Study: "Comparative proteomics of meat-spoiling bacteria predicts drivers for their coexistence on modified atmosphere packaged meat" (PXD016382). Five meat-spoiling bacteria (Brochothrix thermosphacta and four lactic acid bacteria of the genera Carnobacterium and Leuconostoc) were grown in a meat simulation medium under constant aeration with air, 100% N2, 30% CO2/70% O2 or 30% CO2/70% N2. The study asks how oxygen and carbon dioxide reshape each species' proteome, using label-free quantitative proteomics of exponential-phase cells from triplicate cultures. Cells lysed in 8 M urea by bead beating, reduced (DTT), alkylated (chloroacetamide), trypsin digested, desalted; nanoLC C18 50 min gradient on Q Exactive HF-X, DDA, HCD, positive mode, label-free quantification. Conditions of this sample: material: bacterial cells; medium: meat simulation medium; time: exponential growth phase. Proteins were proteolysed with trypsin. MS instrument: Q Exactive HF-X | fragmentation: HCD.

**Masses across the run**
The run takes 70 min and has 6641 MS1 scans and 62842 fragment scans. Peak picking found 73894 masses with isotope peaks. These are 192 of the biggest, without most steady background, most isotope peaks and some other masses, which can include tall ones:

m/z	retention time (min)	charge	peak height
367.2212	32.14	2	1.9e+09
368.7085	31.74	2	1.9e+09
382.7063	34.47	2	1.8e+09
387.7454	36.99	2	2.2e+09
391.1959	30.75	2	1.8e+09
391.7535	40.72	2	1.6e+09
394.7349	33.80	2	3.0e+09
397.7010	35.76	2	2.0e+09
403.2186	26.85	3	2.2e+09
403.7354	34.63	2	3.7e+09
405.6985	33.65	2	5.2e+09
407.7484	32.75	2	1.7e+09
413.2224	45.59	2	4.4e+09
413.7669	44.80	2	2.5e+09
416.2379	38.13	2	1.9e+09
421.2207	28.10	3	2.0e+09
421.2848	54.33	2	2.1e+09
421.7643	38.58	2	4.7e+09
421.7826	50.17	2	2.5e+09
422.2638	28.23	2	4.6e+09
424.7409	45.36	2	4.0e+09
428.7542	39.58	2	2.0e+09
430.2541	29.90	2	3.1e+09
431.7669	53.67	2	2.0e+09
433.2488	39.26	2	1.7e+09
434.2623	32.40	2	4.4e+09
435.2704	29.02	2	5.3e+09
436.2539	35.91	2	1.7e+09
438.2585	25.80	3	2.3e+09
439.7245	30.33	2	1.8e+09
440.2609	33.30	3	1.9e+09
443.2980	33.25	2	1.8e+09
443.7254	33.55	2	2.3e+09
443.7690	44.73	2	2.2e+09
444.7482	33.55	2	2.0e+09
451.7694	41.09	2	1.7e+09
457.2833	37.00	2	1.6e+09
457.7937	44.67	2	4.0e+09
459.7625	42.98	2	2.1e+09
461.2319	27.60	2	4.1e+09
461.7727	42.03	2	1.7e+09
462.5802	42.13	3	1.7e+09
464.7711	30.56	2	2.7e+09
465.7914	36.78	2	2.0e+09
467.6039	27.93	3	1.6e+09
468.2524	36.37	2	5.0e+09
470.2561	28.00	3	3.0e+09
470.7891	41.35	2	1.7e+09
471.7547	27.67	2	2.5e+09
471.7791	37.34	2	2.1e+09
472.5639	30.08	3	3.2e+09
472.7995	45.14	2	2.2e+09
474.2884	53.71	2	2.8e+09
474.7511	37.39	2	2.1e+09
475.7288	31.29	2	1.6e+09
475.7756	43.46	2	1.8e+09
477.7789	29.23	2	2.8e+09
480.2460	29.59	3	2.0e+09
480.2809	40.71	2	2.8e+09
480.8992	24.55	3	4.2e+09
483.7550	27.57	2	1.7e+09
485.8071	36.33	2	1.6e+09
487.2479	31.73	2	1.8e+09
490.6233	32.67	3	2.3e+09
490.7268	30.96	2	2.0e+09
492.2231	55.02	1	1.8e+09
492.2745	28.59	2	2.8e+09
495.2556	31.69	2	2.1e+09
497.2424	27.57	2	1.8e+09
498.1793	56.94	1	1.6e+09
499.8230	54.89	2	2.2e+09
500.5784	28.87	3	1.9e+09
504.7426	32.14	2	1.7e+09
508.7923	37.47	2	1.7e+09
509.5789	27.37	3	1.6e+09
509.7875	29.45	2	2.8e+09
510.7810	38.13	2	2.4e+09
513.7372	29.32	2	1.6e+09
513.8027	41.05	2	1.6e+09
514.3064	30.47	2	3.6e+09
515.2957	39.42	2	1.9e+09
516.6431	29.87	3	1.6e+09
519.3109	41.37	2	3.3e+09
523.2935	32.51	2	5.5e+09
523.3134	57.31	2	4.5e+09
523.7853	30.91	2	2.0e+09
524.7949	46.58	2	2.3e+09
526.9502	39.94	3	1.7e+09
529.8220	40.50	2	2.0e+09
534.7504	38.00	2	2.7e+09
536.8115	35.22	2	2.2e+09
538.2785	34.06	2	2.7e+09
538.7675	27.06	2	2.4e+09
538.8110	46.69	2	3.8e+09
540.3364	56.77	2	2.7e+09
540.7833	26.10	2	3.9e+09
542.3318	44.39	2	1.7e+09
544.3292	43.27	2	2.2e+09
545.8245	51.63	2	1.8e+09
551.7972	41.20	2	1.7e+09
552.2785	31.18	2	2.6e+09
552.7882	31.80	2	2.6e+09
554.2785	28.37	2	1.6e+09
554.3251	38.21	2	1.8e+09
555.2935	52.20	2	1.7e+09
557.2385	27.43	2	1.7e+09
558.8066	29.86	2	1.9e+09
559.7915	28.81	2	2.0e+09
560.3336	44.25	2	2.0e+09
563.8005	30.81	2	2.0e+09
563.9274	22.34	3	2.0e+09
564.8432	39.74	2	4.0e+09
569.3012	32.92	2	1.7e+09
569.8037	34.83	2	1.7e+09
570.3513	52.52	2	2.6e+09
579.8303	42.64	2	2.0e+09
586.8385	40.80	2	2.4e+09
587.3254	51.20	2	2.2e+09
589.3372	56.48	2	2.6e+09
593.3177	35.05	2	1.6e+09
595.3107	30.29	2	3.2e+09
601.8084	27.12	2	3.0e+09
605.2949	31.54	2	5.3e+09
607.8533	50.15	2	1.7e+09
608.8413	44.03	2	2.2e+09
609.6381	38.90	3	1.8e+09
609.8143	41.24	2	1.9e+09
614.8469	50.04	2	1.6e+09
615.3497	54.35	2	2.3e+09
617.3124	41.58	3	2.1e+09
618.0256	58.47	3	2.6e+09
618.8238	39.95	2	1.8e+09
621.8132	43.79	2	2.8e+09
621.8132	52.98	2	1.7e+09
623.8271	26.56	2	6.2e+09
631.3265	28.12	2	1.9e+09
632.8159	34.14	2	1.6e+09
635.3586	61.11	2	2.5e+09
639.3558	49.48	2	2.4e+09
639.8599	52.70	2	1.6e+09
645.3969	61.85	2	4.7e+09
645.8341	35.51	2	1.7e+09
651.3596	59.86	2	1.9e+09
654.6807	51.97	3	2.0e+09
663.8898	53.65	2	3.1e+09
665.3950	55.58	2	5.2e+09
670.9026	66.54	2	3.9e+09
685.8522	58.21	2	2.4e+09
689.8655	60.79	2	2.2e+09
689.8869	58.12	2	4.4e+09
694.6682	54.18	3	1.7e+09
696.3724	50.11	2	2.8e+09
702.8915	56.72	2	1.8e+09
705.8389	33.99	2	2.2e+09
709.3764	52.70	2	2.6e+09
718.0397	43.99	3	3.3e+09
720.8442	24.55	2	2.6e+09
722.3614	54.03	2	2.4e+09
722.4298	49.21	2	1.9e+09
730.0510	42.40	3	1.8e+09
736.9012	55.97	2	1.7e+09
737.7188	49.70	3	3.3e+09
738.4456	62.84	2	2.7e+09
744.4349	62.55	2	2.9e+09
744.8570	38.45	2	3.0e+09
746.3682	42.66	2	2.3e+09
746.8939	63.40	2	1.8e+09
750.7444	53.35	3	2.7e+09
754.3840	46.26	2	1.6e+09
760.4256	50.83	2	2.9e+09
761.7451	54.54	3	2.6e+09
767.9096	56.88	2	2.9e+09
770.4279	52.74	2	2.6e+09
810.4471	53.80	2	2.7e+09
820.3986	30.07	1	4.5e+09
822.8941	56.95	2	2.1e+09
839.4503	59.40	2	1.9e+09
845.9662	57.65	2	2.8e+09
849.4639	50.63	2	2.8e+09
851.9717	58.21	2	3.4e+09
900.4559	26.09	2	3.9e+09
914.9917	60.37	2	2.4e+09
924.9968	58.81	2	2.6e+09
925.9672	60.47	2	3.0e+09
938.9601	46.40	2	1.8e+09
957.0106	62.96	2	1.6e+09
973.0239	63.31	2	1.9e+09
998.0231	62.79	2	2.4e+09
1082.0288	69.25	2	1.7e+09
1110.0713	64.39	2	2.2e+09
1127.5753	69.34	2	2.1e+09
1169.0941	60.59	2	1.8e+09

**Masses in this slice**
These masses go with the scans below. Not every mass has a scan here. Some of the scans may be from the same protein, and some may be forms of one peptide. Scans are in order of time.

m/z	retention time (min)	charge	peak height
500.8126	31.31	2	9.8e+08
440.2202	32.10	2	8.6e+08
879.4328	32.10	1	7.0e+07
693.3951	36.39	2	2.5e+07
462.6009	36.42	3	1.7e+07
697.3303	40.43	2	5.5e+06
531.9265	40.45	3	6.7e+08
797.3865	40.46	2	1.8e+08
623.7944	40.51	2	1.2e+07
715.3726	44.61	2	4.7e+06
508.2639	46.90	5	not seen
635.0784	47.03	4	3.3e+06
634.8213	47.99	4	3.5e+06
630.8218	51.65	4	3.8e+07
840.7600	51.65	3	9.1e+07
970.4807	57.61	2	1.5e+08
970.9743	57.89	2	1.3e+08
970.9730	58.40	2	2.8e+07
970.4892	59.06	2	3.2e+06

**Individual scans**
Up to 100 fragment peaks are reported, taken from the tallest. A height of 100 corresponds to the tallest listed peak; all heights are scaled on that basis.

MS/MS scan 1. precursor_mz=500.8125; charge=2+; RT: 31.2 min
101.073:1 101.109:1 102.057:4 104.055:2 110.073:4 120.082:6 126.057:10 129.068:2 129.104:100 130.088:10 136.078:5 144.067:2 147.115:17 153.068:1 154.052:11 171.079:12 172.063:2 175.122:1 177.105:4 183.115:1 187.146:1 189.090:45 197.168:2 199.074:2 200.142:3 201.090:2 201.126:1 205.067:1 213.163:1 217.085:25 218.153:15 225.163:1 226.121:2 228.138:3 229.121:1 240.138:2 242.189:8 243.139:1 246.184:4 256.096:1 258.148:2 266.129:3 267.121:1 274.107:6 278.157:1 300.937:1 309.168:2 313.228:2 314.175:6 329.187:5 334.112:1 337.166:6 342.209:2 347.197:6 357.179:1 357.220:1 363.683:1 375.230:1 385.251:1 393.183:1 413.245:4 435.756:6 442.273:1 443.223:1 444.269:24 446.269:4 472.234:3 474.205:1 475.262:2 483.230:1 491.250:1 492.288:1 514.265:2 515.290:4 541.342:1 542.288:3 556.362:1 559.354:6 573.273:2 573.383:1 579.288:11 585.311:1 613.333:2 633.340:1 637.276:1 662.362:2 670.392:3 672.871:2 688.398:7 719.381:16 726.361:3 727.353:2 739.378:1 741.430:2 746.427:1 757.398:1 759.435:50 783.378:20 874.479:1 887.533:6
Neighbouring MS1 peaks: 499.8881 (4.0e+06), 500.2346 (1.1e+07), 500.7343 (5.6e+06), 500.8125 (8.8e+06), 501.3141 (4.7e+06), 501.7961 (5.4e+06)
Fragment matches:
ion	m/z
y1	147.115
y2	218.153
y3	347.197
y4	446.269
y5	559.354
y6	688.398
y7	759.435
y8	887.533
y8^2	444.269
b2	242.189
b3	313.228
b4	442.273
y1-H2O	129.104
y1-NH3	130.088
y2-H2O	200.142
y2-NH3	201.126
y3-H2O	329.187
y5-H2O	541.342
y6-H2O	670.392
y7-H2O	741.430
y8-NH3^2	435.756
b2-NH3	225.163
int. AEL	314.175
int. ELV	342.209
int. AELV	413.245
imm. K	101.109
imm. E	102.057
Best match: IKAELVEAK
Estimated confidence: 99%
From: Trigger factor (tig, A0AAW9JRS1)

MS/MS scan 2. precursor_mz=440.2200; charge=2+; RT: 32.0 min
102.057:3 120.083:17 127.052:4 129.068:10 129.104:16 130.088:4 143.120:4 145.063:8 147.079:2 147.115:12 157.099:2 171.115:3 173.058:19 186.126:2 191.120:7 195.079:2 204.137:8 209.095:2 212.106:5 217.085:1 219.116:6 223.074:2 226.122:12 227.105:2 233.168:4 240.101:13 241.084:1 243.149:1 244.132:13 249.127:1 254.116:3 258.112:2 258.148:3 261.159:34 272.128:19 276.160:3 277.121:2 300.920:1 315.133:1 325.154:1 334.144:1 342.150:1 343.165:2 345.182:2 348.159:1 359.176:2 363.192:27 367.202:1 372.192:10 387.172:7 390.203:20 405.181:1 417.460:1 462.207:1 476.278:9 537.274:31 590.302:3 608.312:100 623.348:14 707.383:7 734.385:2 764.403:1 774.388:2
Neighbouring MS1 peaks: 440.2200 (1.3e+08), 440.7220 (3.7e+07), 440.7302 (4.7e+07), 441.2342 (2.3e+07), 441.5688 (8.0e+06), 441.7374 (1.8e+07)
Fragment matches:
ion	m/z
y1	147.115
y2	204.137
y3	261.159
y4	390.203
y5	537.274
y6	608.312
y7	707.383
y8	764.403
b2	173.058
b3	272.128
b4	343.165
y1-H2O	129.104
y1-NH3	130.088
y2-H2O	186.126
y3-H2O	243.149
y4-H2O	372.192
y6-H2O	590.302
b3-H2O	254.116
b4-H2O	325.154
a2	145.063
a3	244.132
int. VA-CO	143.120
int. GV	157.099
int. VA	171.115
int. AF-CO	191.120
int. AF	219.116
int. FE-CO	249.127
int. FE	277.121
int. FEG	334.144
int. AFE	348.159
imm. E	102.057
imm. F	120.083
Best match: DGVAFEGGK
Estimated confidence: 99%
From: Trigger factor (tig, A0AAW9JRS1)
Apparently also in the isolation window: EQFISEK/2 at m/z 440.73, with b2 258.112, y2 276.160, y3 363.192, b3 405.181, y4 476.278, y5 623.348

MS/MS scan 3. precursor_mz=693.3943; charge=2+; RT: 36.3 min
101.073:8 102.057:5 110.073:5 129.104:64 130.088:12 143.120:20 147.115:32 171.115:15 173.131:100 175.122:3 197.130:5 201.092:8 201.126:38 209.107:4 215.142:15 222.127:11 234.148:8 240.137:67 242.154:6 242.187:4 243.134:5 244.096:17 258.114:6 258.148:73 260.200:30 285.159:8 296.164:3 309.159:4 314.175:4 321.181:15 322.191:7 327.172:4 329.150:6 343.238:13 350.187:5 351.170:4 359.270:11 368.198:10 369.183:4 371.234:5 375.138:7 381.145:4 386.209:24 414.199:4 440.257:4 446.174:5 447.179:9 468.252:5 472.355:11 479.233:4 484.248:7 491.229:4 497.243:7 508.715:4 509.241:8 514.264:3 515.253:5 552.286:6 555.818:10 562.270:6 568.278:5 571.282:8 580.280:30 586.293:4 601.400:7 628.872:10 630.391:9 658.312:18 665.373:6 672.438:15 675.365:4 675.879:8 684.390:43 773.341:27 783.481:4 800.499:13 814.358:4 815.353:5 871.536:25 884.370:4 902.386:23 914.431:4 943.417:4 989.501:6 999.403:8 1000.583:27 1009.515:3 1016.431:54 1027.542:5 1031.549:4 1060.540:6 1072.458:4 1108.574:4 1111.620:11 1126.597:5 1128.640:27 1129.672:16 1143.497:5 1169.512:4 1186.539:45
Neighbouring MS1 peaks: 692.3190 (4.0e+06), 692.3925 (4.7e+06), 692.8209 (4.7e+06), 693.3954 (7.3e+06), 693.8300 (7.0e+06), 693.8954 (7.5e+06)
Fragment matches:
ion	m/z
y1	147.115
y2	260.200
y3	359.270
y4	472.355
y5	601.400
y6	672.438
y7	800.499
y8	871.536
y9	1000.583
y10	1128.640
y11^2	628.872
b2	258.148
b3	386.209
b4	515.253
b5	586.293
b8	914.431
b9^2	514.264
b10	1126.597
y1-H2O	129.104
y1-NH3	130.088
y2-H2O	242.187
y10-NH3	1111.620
y10-H2O^2	555.818
b2-H2O	240.137
b3-H2O	368.198
b3-NH3	369.183
b4-H2O	497.243
b5-H2O	568.278
b9-H2O	1009.515
b10-H2O	1108.574
a1	102.057
prec-H2O^2	684.390
int. AEL-H2O	296.164
int. AEL	314.175
int. QEA	329.150
imm. Q	101.073
Best match: EKQEAQAELVLK
Estimated confidence: 99%
From: Trigger factor (tig, A0AAW9JRS1)
Apparently also in the isolation window: SLGLNEDSSYSSK/2 at m/z 693.83, with b2 201.126, y2 234.148, y3 321.181, b4 371.234, y4 484.248, y5 571.282, y6 658.312, y7 773.341, y8 902.386, y9 1016.431, y11 1186.539

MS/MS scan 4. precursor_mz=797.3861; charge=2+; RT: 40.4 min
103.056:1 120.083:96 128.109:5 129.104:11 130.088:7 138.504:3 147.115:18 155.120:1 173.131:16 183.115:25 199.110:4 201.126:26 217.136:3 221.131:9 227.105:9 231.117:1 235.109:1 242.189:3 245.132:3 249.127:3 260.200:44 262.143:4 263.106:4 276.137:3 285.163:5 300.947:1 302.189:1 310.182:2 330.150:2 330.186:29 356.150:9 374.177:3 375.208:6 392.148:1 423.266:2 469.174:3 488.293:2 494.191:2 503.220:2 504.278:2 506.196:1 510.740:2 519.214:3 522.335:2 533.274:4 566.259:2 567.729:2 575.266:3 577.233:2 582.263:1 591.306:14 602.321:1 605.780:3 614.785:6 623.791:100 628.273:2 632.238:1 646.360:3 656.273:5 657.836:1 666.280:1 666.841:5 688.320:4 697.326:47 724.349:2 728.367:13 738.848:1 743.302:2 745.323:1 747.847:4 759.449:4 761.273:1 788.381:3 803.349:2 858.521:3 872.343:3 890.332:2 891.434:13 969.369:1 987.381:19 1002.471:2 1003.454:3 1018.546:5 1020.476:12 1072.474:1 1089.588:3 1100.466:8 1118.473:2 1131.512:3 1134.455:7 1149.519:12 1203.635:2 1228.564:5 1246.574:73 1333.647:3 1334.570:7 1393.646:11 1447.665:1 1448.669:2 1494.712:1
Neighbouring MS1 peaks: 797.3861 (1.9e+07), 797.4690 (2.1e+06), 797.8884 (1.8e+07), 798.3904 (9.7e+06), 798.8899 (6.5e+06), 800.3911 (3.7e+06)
Fragment matches:
ion	m/z
y1	147.115
y2	260.200
y4	504.278
y5	591.306
y6	728.367
y7	891.434
y8	1020.476
y8^2	510.740
y9	1149.519
y9^2	575.266
y10	1246.574
y10^2	623.791
y11	1393.646
y11^2	697.326
y12^2	747.847
b2	201.126
b11	1334.570
b12	1447.665
y1-H2O	129.104
y1-NH3	130.088
y2-H2O	242.189
y8-H2O	1002.471
y9-H2O	1131.512
y9-H2O^2	566.259
y10-H2O	1228.564
y10-H2O^2	614.785
y11-H2O^2	688.320
y12-H2O^2	738.848
b2-H2O	183.115
b3-H2O	330.186
a2	173.131
prec-H2O^2	788.381
int. PE-CO	199.110
int. FP-CO	217.136
int. TF-CO	221.131
int. PE	227.105
int. TF-H2O	231.117
int. FP	245.132
int. TF	249.127
int. PEE	356.150
int. FPE	374.177
int. HSED	469.174
int. FPEE	503.220
int. PEEY	519.214
int. PEEYH	656.273
imm. F	120.083
b12 13C	1448.669
Best match: VTFPEEYHSEDLK
Estimated confidence: 99%
From: Trigger factor (tig, A0AAW9JRS1)

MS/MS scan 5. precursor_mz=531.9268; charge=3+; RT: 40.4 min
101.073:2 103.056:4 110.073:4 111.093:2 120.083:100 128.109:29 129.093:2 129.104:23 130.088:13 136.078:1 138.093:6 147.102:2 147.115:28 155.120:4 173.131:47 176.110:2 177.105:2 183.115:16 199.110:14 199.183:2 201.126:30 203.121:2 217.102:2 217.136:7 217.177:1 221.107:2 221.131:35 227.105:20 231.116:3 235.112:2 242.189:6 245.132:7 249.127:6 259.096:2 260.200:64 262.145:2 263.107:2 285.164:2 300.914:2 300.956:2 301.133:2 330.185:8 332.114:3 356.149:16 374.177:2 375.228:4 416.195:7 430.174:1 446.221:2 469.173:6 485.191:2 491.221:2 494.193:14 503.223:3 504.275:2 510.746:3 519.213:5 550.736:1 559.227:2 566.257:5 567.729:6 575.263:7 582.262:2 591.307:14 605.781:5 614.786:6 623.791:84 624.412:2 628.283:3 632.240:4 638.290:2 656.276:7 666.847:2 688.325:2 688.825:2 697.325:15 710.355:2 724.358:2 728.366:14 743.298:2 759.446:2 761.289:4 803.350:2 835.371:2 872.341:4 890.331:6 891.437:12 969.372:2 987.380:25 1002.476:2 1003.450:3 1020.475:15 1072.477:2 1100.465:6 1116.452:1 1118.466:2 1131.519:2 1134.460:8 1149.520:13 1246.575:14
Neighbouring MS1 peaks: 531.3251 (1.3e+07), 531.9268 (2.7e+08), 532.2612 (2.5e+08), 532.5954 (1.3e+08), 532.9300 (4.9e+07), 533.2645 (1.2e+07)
Same neutral mass as scan 4, at another charge and at about the same time. The peaks in common include scan 4's y7, y8, y8^2, y9, y9^2, y10, y10^2 and y11^2.
Fragment matches:
ion	m/z
y1	147.115
y2	260.200
y3	375.228
y4	504.275
y5	591.307
y6	728.366
y7	891.437
y7^2	446.221
y8	1020.475
y8^2	510.746
y9	1149.520
y9^2	575.263
y10	1246.575
y10^2	623.791
y10^3	416.195
y11^2	697.325
b2	201.126
y1-H2O	129.104
y1-NH3	130.088
y2-H2O	242.189
y6-H2O	710.355
y9-H2O	1131.519
y9-H2O^2	566.257
y10-H2O^2	614.786
y11-H2O^2	688.325
b2-H2O	183.115
b3-H2O	330.185
b9-H2O	1072.477
a2	173.131
int. PE-CO	199.110
int. FP-CO	217.136
int. TF-CO	221.131
int. PE	227.105
int. TF-H2O	231.116
int. FP	245.132
int. TF	249.127
int. EE	259.096
int. YH	301.133
int. SED	332.114
int. PEE	356.149
int. FPE	374.177
int. EYH	430.174
int. HSED	469.173
int. FPEE	503.223
int. PEEY	519.213
int. PEEYH	656.276
imm. H	110.073
imm. F	120.083
imm. Y	136.078
y11-H2O^2 13C	688.825
Best match: VTFPEEYHSEDLK
Estimated confidence: 99%
From: Trigger factor (tig, A0AAW9JRS1)

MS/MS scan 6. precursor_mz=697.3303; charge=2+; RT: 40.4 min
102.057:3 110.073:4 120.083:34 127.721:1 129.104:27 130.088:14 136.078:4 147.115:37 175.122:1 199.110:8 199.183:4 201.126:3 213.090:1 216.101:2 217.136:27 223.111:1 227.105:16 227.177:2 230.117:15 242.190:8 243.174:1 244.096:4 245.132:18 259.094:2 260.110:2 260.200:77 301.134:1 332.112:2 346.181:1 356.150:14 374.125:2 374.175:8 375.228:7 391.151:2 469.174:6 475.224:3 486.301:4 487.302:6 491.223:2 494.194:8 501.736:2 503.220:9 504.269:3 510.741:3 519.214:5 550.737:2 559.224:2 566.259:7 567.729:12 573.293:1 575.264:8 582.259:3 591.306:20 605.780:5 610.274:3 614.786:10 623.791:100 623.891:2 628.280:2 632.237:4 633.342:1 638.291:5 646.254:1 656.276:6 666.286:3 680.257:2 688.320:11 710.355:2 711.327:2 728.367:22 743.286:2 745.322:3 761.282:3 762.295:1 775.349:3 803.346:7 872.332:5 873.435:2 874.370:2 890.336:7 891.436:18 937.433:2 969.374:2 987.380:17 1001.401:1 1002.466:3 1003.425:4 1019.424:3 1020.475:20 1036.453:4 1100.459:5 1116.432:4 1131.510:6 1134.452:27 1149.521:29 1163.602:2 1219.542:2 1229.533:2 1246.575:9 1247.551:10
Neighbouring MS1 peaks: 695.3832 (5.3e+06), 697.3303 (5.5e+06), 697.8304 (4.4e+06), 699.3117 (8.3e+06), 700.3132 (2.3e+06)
Against scan 4, the neutral mass is about 200.11 Da lighter. Recurring here: that scan's y6, y7, y8, y8^2, y9, y9^2, y10 and y10^2. Shifted by that mass: scan 4's b11 to 1134.452 (b9 here).
Fragment matches:
ion	m/z
y1	147.115
y2	260.200
y3	375.228
y4	504.269
y5	591.306
y6	728.367
y7	891.436
y8	1020.475
y8^2	510.741
y9	1149.521
y9^2	575.264
y10	1246.575
y10^2	623.791
b2	245.132
b3	374.175
b4	503.220
b5	666.286
b6	803.346
b8	1019.424
b9	1134.452
b9^2	567.729
y1-H2O	129.104
y1-NH3	130.088
y2-H2O	242.190
y2-NH3	243.174
y5-H2O	573.293
y6-H2O	710.355
y8-H2O	1002.466
y8-H2O^2	501.736
y9-H2O	1131.510
y9-H2O^2	566.259
y10-H2O^2	614.786
b9-H2O	1116.432
b10-H2O	1229.533
a2	217.136
a3	346.181
a4	475.224
a5	638.291
a6	775.349
prec-H2O^2	688.320
int. PE-CO	199.110
int. PE	227.105
int. EE	259.094
int. YH	301.134
int. SED	332.112
int. PEE	356.150
int. HSED	469.174
int. PEEY	519.214
int. EEYH	559.224
int. PEEYH	656.276
imm. E	102.057
imm. H	110.073
imm. F	120.083
imm. Y	136.078
Best match: FPEEYHSEDLK
Estimated confidence: 99%
From: Trigger factor (tig, A0AAW9JRS1)

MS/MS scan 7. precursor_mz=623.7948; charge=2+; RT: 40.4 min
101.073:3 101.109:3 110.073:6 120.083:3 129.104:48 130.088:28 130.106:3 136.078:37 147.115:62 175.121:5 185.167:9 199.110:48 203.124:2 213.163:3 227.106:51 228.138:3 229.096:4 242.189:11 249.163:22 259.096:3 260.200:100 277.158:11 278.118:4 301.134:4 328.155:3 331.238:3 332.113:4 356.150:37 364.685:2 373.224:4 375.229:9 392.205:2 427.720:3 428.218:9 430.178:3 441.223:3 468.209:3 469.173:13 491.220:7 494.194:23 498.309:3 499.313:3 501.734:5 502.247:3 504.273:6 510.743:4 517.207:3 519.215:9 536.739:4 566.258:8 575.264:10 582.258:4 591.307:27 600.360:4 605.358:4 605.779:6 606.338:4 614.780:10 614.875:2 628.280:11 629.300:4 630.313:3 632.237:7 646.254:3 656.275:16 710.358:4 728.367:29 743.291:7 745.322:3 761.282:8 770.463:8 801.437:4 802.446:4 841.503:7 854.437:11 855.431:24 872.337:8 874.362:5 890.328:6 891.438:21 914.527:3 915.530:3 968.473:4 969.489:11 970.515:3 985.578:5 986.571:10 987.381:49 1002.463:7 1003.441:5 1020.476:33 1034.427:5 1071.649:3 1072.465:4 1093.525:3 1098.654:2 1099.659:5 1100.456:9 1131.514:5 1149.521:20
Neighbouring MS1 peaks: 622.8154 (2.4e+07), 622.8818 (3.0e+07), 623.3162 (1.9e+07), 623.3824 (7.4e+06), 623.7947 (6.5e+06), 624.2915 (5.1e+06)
Relative to scan 6, this peptide measures about 147.07 Da lighter. The peaks in common include that scan's y4, y5, y6, y7, y8, y8^2, y9 and y9^2. Shifted by that mass: that scan's b3 to 227.106 (b2 here), b4 to 356.150 (b3 here), b5 to 519.215 (b4 here), b6 to 656.275 (b5 here), b9 to 987.381 (b8 here).
Fragment matches:
ion	m/z
y1	147.115
y2	260.200
y3	375.229
y4	504.273
y5	591.307
y6	728.367
y6^2	364.685
y7	891.438
y8	1020.476
y8^2	510.743
y9	1149.521
y9^2	575.264
b2	227.106
b3	356.150
b4	519.215
b5	656.275
b8	987.381
b8^2	494.194
y1-H2O	129.104
y1-NH3	130.088
y2-H2O	242.189
y6-H2O	710.358
y8-H2O	1002.463
y8-NH3	1003.441
y8-H2O^2	501.734
y9-H2O	1131.514
y9-H2O^2	566.258
a2	199.110
a3	328.155
a4	491.220
a5	628.280
prec-H2O^2	614.780
int. EE	259.096
int. YH	301.134
int. SED	332.113
int. EYH	430.178
int. HSED	469.173
int. EYHS	517.207
imm. K	101.109
imm. H	110.073
imm. Y	136.078
y1-H2O 13C	130.106
Best match: PEEYHSEDLK
Estimated confidence: 99%
From: Trigger factor (tig, A0AAW9JRS1)

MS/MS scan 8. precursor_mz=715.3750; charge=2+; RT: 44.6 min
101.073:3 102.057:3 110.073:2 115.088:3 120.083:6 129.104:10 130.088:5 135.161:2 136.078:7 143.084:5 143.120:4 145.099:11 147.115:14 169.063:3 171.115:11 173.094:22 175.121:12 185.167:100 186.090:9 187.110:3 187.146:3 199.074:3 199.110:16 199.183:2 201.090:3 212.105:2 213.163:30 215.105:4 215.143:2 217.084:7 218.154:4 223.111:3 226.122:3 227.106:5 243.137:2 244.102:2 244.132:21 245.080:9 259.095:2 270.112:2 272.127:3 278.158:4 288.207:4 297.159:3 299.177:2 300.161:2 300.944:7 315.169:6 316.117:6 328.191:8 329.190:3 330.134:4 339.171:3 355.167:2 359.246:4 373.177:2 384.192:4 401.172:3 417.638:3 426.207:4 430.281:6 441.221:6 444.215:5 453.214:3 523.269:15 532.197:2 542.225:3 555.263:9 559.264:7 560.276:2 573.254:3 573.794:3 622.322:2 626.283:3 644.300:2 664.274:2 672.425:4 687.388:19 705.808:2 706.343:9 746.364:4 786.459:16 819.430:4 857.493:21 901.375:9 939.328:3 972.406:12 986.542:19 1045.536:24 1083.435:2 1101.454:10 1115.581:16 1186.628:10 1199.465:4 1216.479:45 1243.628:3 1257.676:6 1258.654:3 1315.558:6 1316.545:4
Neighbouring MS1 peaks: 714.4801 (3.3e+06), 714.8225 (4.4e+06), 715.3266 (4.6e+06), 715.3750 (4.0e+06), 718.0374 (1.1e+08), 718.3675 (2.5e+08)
Fragment matches:
ion	m/z
y1	175.121
y2	288.207
y3	359.246
y4	430.281
y6	687.388
y7	786.459
y8	857.493
y9	986.542
y10	1115.581
y11	1186.628
y12	1257.676
b2	173.094
b3	244.132
b4	315.169
b5	444.215
b6	573.254
b7	644.300
b3-H2O	226.122
b4-H2O	297.159
b5-H2O	426.207
b7-H2O	626.283
a2	145.099
int. AAE	272.127
int. AVQ	299.177
int. EAV	300.161
int. AEE	330.134
int. AAEE	401.172
imm. Q	101.073
imm. E	102.057
Best match: TAAAEEAVQEAAIR
Estimated confidence: 99%
From: Trigger factor (tig, A0AAW9JRS1)

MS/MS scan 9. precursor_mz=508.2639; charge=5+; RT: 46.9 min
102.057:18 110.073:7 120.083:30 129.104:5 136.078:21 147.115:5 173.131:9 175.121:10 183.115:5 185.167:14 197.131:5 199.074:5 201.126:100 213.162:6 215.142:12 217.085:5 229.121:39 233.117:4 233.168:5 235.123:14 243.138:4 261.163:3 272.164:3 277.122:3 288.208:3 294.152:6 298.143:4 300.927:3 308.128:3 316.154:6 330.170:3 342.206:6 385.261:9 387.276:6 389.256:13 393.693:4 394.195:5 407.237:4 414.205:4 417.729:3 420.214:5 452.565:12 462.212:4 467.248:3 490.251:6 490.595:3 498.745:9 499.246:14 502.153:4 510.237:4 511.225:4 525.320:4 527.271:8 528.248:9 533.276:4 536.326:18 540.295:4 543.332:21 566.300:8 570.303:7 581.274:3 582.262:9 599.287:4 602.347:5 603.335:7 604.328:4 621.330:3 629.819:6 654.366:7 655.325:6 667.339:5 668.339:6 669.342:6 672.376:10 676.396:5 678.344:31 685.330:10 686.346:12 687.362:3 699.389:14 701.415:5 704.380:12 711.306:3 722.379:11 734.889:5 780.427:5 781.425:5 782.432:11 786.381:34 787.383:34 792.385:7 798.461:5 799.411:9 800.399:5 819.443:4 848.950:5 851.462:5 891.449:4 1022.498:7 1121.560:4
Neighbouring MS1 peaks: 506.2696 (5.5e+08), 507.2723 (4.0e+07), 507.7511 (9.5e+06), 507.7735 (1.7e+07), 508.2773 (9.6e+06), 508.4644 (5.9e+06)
Fragment matches:
ion	m/z
y1	175.121
y4	540.295
y5	655.325
y6	792.385
y7	891.449
y8	1022.498
y9	1121.560
y10^2	629.819
y10^3	420.214
y11^2	678.344
y11^3	452.565
y12^2	734.889
y13^2	799.411
y13^3	533.276
y14^2	848.950
y14^3	566.300
b4	414.205
b5	528.248
b6	599.287
y11-H2O^2	669.342
b5-H2O	510.237
b5-NH3	511.225
b6-H2O	581.274
b6-NH3	582.262
b7-NH3	711.306
int. EIV	342.206
int. HVMV	467.248
imm. E	102.057
imm. H	110.073
Best match: QAVDNAEIVELPHVMVHDEVHR
Estimated confidence: 99%
From: Trigger factor (tig, A0AAW9JRS1)
Apparently also in the isolation window: ESVYFTIR/2 at m/z 507.77, with b2 217.085, y2 288.208, b3 316.154, y3 389.256, y4 536.326, y5 699.389, y6 798.461

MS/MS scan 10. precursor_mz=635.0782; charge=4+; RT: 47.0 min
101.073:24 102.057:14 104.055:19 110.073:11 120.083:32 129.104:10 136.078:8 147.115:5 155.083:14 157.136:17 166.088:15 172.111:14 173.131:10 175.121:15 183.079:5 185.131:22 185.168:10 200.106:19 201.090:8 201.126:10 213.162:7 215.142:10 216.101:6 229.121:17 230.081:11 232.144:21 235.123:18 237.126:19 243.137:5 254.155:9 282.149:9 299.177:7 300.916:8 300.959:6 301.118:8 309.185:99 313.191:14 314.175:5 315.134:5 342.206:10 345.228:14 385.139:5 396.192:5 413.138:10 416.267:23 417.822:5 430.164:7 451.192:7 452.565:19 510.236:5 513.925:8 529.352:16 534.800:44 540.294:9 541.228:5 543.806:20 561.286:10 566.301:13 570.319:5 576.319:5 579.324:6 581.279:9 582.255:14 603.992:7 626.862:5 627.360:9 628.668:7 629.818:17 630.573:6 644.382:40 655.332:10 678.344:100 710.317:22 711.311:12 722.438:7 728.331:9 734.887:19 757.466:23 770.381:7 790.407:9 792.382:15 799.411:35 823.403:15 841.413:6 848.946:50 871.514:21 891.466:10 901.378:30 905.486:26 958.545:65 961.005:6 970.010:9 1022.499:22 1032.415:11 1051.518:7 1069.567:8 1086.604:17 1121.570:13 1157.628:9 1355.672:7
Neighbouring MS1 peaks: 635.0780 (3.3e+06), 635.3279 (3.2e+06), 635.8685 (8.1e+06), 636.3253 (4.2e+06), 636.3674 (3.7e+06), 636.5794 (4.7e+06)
The same neutral mass as scan 9, in a different charge state and at about the same time. The peaks in common include that scan's y9, y10^2, y11^2, y11^3, y12^2, y13^2, y14^2 and y14^3.
Fragment matches:
ion	m/z
y1	175.121
y4	540.294
y5	655.332
y6	792.382
y8	1022.499
y9	1121.570
y9^2	561.286
y10^2	629.818
y11	1355.672
y11^2	678.344
y11^3	452.565
y12^2	734.887
y13^2	799.411
y14^2	848.946
y14^3	566.301
y15^2	905.486
y15^3	603.992
y16^2	970.010
b2	200.106
b3	299.177
b7	728.331
b8	841.413
y13-H2O^2	790.407
y16-H2O^2	961.005
b2-NH3	183.079
b3-NH3	282.149
b4-H2O	396.192
b5-H2O	510.236
b6-H2O	581.279
b6-NH3	582.255
b7-H2O	710.317
b7-NH3	711.311
b8-H2O	823.403
b10-H2O	1051.518
a1	101.073
a2	172.111
prec-H2O^4	630.573
int. DNA	301.118
int. AEI	314.175
int. NAE	315.134
int. EIV	342.206
int. DNAE	430.164
imm. E	102.057
imm. M	104.055
imm. H	110.073
Best match: QAVDNAEIVELPHVMVHDEVHR
Estimated confidence: 99%
From: Trigger factor (tig, A0AAW9JRS1)
Apparently also in the isolation window: LAQSNLDLALGR/2 at m/z 635.87, with b2 185.131, y2 232.144, b3 313.191, y3 345.228, y4 416.267, y5 529.352, y6 644.382, y7 757.466, y8 871.514, y9 958.545, y10 1086.604

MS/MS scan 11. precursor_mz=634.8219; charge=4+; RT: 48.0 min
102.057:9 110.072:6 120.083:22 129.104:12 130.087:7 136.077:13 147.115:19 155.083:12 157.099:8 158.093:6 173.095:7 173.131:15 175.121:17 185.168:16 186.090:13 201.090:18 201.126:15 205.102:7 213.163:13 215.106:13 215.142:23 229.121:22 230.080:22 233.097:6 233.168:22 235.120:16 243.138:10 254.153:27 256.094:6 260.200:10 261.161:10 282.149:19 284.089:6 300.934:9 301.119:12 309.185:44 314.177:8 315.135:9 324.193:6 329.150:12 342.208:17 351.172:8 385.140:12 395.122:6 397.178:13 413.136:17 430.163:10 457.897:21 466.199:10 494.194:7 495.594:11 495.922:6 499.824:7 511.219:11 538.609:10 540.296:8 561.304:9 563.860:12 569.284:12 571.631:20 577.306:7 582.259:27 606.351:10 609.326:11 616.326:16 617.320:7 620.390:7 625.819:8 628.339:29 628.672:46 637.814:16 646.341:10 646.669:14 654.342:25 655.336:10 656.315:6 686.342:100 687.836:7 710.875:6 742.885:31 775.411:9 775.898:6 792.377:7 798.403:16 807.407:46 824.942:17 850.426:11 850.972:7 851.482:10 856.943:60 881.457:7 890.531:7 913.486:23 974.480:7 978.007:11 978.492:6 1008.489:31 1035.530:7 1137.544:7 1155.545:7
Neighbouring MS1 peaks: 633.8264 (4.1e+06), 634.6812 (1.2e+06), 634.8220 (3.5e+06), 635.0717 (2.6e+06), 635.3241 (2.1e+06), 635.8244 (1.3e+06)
Fragment matches:
ion	m/z
y1	175.121
y4	540.296
y9^2	569.284
y10^2	637.814
y11^2	686.342
y11^3	457.897
y12^2	742.885
y12^3	495.594
y13^2	807.407
y13^3	538.609
y14^2	856.943
y14^3	571.631
y15^2	913.486
y15^3	609.326
y16^2	978.007
b3	282.149
b4	397.178
b5	511.219
b6	582.259
y1-NH3	158.093
y11-CH4SO^2	654.342
y13-CH4SO^2	775.411
y13-H2O^2	798.403
y14-CH4SO^2	824.942
b5-NH3	494.194
a2	155.083
a3	254.153
int. DNA	301.119
int. AEI	314.177
int. NAE	315.135
int. EIV-H2O	324.193
int. VDN	329.150
int. EIV	342.208
int. DNAE	430.163
imm. E	102.057
imm. H	110.072
Best match: [Gln->pyro-Glu]-QAVDNAEIVELPHVM[Oxidation]VHDEVHR
Estimated confidence: 99%
From: Trigger factor (tig, A0AAW9JRS1)

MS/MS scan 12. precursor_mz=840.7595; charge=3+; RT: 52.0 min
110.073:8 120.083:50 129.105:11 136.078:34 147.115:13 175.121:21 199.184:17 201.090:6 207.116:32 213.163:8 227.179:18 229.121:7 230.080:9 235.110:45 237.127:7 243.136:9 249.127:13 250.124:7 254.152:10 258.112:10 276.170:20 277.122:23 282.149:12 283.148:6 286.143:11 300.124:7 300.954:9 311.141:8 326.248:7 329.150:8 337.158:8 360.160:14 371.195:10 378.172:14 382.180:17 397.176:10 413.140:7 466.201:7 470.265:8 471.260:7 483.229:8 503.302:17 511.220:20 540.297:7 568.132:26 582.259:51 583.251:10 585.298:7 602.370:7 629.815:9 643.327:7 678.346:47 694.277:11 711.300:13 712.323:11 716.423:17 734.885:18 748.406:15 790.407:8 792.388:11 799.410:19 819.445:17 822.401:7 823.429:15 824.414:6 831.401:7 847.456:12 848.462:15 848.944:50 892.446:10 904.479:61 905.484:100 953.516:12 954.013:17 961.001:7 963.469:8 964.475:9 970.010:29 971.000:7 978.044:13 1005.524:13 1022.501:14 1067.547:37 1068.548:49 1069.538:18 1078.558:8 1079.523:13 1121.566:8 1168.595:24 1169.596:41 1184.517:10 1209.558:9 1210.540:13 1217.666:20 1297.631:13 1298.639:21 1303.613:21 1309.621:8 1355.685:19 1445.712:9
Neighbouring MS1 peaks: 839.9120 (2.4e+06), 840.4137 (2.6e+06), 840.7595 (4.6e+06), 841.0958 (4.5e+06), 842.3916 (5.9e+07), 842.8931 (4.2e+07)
Relative to scan 11, the neutral mass is about 16.00 Da lighter. Recurring here: that scan's b3, b4, b5, b6, y1 and y4. Shifted by that mass, divided by the ion's charge: scan 11's y10^2 to 629.815, y11^2 to 678.346, y12^2 to 734.885, y13^2 to 799.410, y14^2 to 848.944.
Fragment matches:
ion	m/z
y1	175.121
y4	540.297
y6	792.388
y8	1022.501
y9	1121.566
y10^2	629.815
y11	1355.685
y11^2	678.346
y12^2	734.885
y13^2	799.410
y14^2	848.944
y15^2	905.484
y16^2	970.010
y17^2	1005.524
y20^2	1169.596
b3	282.149
b4	397.176
b5	511.220
b6	582.259
b7	711.300
y13-H2O^2	790.407
y16-H2O^2	961.001
b7-NH3	694.277
a3	254.152
a5	483.229
int. AVD	286.143
int. VDN	329.150
imm. H	110.073
Best match: [Gln->pyro-Glu]-QAVDNAEIVELPHVMVHDEVHR
Estimated confidence: 99%
From: Trigger factor (tig, A0AAW9JRS1)
Apparently also in the isolation window: AYFETYGMNVNITR/2 at m/z 839.91, with b2 235.110, y2 276.170, b3 382.180, y4 503.302, y5 602.370, y7 847.456, y8 904.479, y9 1067.547, y10 1168.595, y11 1297.631

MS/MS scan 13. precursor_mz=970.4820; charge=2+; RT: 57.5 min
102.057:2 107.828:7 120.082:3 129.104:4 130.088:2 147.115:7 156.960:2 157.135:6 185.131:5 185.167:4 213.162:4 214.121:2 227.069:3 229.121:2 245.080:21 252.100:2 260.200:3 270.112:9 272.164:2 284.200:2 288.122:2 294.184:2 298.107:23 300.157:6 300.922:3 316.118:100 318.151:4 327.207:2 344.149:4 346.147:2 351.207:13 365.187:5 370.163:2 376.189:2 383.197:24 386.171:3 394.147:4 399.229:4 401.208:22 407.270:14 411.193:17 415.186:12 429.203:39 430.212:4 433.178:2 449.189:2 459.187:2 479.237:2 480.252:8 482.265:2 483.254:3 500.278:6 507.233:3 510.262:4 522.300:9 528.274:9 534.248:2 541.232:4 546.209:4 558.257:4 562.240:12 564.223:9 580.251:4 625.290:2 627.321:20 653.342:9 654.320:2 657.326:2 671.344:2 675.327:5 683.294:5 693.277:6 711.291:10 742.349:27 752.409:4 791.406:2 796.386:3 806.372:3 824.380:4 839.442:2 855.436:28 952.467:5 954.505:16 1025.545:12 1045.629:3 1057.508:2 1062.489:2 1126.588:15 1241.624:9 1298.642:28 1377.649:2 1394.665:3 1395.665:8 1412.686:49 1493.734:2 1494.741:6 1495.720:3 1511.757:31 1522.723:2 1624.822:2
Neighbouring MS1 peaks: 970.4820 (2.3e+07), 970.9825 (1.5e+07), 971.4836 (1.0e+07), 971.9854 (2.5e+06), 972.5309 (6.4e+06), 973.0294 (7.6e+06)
Fragment matches:
ion	m/z
y1	147.115
y2	294.184
y3	351.207
y4	480.252
y5	627.321
y6	742.349
y7	855.436
y8	954.505
y9	1025.545
y10	1126.588
y11	1241.624
y12	1298.642
y13	1412.686
y14	1511.757
b2	245.080
b3	316.118
b4	429.203
b5	528.274
y1-H2O	129.104
y1-NH3	130.088
y13-H2O	1394.665
y13-NH3	1395.665
y14-H2O	1493.734
y14-NH3	1494.741
y16-H2O^2	839.442
b2-H2O	227.069
b3-H2O	298.107
b4-H2O	411.193
b5-H2O	510.262
b6-NH3	625.290
a1	102.057
a3	288.122
a4	401.208
a5	500.278
int. AI-CO	157.135
int. AI	185.131
int. IV-CO	185.167
int. IV	213.162
int. VN	214.121
int. ID	229.121
int. TAV	272.164
int. AIV	284.200
int. DAI	300.157
int. IVN	327.207
int. IDF	376.189
int. VNGD	386.171
int. DAIV	399.229
imm. F	120.082
Best match: EDAIVNGDTAVIDFEGFK
Estimated confidence: 99%
From: Trigger factor (tig, A0AAW9JRS1)

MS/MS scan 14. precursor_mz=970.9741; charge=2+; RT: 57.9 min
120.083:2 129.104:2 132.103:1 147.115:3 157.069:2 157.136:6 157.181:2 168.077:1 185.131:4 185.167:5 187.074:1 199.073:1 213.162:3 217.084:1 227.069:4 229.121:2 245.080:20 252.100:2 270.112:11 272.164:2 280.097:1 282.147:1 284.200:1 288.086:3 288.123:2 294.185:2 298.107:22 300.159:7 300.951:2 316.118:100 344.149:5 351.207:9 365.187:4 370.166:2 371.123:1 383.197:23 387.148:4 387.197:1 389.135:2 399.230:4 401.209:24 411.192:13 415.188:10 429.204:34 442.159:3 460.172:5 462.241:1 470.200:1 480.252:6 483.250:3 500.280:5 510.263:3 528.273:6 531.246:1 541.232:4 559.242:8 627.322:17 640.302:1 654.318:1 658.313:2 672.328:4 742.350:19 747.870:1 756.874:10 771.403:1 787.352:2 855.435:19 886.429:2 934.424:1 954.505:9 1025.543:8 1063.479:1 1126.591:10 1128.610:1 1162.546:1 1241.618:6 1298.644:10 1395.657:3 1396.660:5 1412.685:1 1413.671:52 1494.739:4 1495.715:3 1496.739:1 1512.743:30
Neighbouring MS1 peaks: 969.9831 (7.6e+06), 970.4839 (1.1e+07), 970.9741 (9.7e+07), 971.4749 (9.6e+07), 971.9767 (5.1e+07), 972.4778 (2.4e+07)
Against scan 13, this peptide measures about 0.98 Da heavier. Shared peaks include that scan's y5, y6, y7, y8, y9, y10, y11 and y12. Moved by the same mass: scan 13's y13 to 1413.671, y14 to 1512.743.
Fragment matches:
ion	m/z
y1	147.115
y2	294.185
y3	351.207
y4	480.252
y5	627.322
y6	742.350
y7	855.435
y8	954.505
y9	1025.543
y10	1126.591
y11	1241.618
y12	1298.644
y13	1413.671
y14	1512.743
y14^2	756.874
b2	245.080
b3	316.118
b4	429.204
b5	528.273
y1-H2O	129.104
y4-H2O	462.241
y13-H2O	1395.657
y14-H2O	1494.739
y14-NH3	1495.715
y14-H2O^2	747.870
b2-H2O	227.069
b3-H2O	298.107
b4-H2O	411.192
b5-H2O	510.263
a2	217.084
a3	288.123
a4	401.209
a5	500.280
int. AI-CO	157.136
int. AI	185.131
int. IV-CO	185.167
int. DA	187.074
int. IV	213.162
int. ID	229.121
int. TAV	272.164
int. AIV	284.200
int. N[Deamidated]GD	288.086
int. DAI	300.159
int. N[Deamidated]GDT	389.135
int. DAIV	399.230
imm. F	120.083
y13-H2O 13C	1396.660
Best match: EDAIVN[Deamidated]GDTAVIDFEGFK
Estimated confidence: 99%
From: Trigger factor (tig, A0AAW9JRS1)

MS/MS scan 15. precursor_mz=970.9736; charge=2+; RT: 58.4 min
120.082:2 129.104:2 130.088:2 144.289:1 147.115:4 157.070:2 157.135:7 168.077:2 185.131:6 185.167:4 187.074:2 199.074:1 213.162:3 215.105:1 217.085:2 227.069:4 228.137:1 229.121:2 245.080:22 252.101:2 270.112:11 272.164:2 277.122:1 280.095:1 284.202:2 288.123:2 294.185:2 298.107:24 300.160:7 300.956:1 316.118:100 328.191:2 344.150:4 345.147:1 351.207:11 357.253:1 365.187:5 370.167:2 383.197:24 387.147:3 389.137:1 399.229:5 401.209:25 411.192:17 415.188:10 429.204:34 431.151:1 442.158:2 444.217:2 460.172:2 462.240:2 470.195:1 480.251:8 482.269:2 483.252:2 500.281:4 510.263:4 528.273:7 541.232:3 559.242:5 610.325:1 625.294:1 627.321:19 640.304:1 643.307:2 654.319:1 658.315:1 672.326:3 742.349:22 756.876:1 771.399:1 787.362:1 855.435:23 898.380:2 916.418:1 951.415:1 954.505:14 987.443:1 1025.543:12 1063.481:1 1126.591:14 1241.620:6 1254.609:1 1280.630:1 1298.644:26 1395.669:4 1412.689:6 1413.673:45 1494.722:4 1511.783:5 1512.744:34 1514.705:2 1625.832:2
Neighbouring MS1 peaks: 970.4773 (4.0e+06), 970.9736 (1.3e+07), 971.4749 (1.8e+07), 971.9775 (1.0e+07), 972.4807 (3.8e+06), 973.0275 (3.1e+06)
The same precursor as scan 14 and at about the same time. Shared peaks include scan 14's y8, y9, y10, y11, y12, y13, y14 and y14^2.
Fragment matches:
ion	m/z
y1	147.115
y2	294.185
y3	351.207
y4	480.251
y5	627.321
y6	742.349
y7	855.435
y8	954.505
y9	1025.543
y10	1126.591
y11	1241.620
y12	1298.644
y13	1413.673
y14	1512.744
y14^2	756.876
y15	1625.832
b2	245.080
b3	316.118
b4	429.204
b5	528.273
b6	643.307
b10	987.443
y1-H2O	129.104
y1-NH3	130.088
y4-H2O	462.240
y12-H2O	1280.630
y13-H2O	1395.669
y14-H2O	1494.722
b2-H2O	227.069
b3-H2O	298.107
b4-H2O	411.192
b5-H2O	510.263
b6-H2O	625.294
a2	217.085
a3	288.123
a4	401.209
a5	500.281
int. AI-CO	157.135
int. AI	185.131
int. IV-CO	185.167
int. DA	187.074
int. IV	213.162
int. VN[Deamidated]	215.105
int. ID	229.121
int. TAV	272.164
int. FE	277.122
int. AIV	284.202
int. DAI	300.160
int. IVN[Deamidated]	328.191
int. GDTA	345.147
int. N[Deamidated]GDT	389.137
int. DAIV	399.229
imm. F	120.082
Best match: EDAIVN[Deamidated]GDTAVIDFEGFK
Estimated confidence: 99%
From: Trigger factor (tig, A0AAW9JRS1)

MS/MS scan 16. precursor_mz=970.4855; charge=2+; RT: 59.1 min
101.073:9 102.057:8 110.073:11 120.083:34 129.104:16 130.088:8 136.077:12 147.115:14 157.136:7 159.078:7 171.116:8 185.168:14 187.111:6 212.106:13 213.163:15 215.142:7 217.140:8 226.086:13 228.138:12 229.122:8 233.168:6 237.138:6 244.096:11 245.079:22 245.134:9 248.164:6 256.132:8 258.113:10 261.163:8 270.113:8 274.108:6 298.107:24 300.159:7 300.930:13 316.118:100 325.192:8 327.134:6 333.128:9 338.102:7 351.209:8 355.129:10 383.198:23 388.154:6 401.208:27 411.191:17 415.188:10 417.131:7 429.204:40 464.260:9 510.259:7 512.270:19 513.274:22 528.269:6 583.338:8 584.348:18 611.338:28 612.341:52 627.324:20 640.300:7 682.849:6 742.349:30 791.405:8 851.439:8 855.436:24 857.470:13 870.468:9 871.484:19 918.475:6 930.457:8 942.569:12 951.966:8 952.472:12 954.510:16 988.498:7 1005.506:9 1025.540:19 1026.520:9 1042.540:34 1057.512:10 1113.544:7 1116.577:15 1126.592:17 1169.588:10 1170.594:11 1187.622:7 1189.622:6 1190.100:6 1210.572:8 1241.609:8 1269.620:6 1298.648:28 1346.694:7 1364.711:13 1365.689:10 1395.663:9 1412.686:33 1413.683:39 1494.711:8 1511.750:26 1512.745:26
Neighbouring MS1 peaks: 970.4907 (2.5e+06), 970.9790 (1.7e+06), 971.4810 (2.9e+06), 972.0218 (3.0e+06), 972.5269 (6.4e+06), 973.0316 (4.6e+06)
Same precursor as scan 13, but 2 min later. Shared peaks include scan 13's y7, y8, y9, y10, y11, y12, y13 and y14.
Fragment matches:
ion	m/z
y1	147.115
y3	351.209
y5	627.324
y6	742.349
y7	855.436
y8	954.510
y9	1025.540
y9^2	513.274
y10	1126.592
y11	1241.609
y12	1298.648
y13	1412.686
y14	1511.750
b2	245.079
b3	316.118
b4	429.204
b5	528.269
y1-H2O	129.104
y1-NH3	130.088
y13-NH3	1395.663
y14-NH3	1494.711
b3-H2O	298.107
b4-H2O	411.191
b5-H2O	510.259
a1	102.057
a4	401.208
int. GDT	274.108
int. DAI	300.159
int. NGDT	388.154
imm. F	120.083
y13 13C	1413.683
y14 13C	1512.745
Best match: EDAIVNGDTAVIDFEGFK
Estimated confidence: 99%
From: Trigger factor (tig, A0AAW9JRS1)

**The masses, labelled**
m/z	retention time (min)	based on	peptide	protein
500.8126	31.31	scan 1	IKAELVEAK	tig
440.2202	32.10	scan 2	DGVAFEGGK	tig
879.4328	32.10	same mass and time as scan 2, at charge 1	DGVAFEGGK	tig
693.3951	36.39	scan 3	EKQEAQAELVLK	tig
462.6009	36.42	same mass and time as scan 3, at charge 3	EKQEAQAELVLK	tig
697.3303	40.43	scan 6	FPEEYHSEDLK	tig
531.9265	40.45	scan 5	VTFPEEYHSEDLK	tig
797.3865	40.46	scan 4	VTFPEEYHSEDLK	tig
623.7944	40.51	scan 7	PEEYHSEDLK	tig
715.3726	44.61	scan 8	TAAAEEAVQEAAIR	tig
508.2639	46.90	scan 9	QAVDNAEIVELPHVMVHDEVHR	tig
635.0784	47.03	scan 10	QAVDNAEIVELPHVMVHDEVHR	tig
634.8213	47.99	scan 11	[Gln->pyro-Glu]-QAVDNAEIVELPHVM[Oxidation]VHDEVHR	tig
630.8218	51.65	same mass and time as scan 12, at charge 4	[Gln->pyro-Glu]-QAVDNAEIVELPHVMVHDEVHR	tig
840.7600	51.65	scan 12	[Gln->pyro-Glu]-QAVDNAEIVELPHVMVHDEVHR	tig
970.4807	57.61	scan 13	EDAIVNGDTAVIDFEGFK	tig
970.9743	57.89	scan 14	EDAIVN[Deamidated]GDTAVIDFEGFK	tig
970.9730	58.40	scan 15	EDAIVN[Deamidated]GDTAVIDFEGFK	tig
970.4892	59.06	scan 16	EDAIVNGDTAVIDFEGFK	tig

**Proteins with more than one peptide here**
- Scans 1, 2, 3, 4, 5, 6, 7, 8, 9, 10, 11, 12, 13, 14, 15 and 16: 9 peptides of Trigger factor (tig, A0AAW9JRS1). These scans cover residues 144-182, 216-228 and 271-315 of its 426 residues.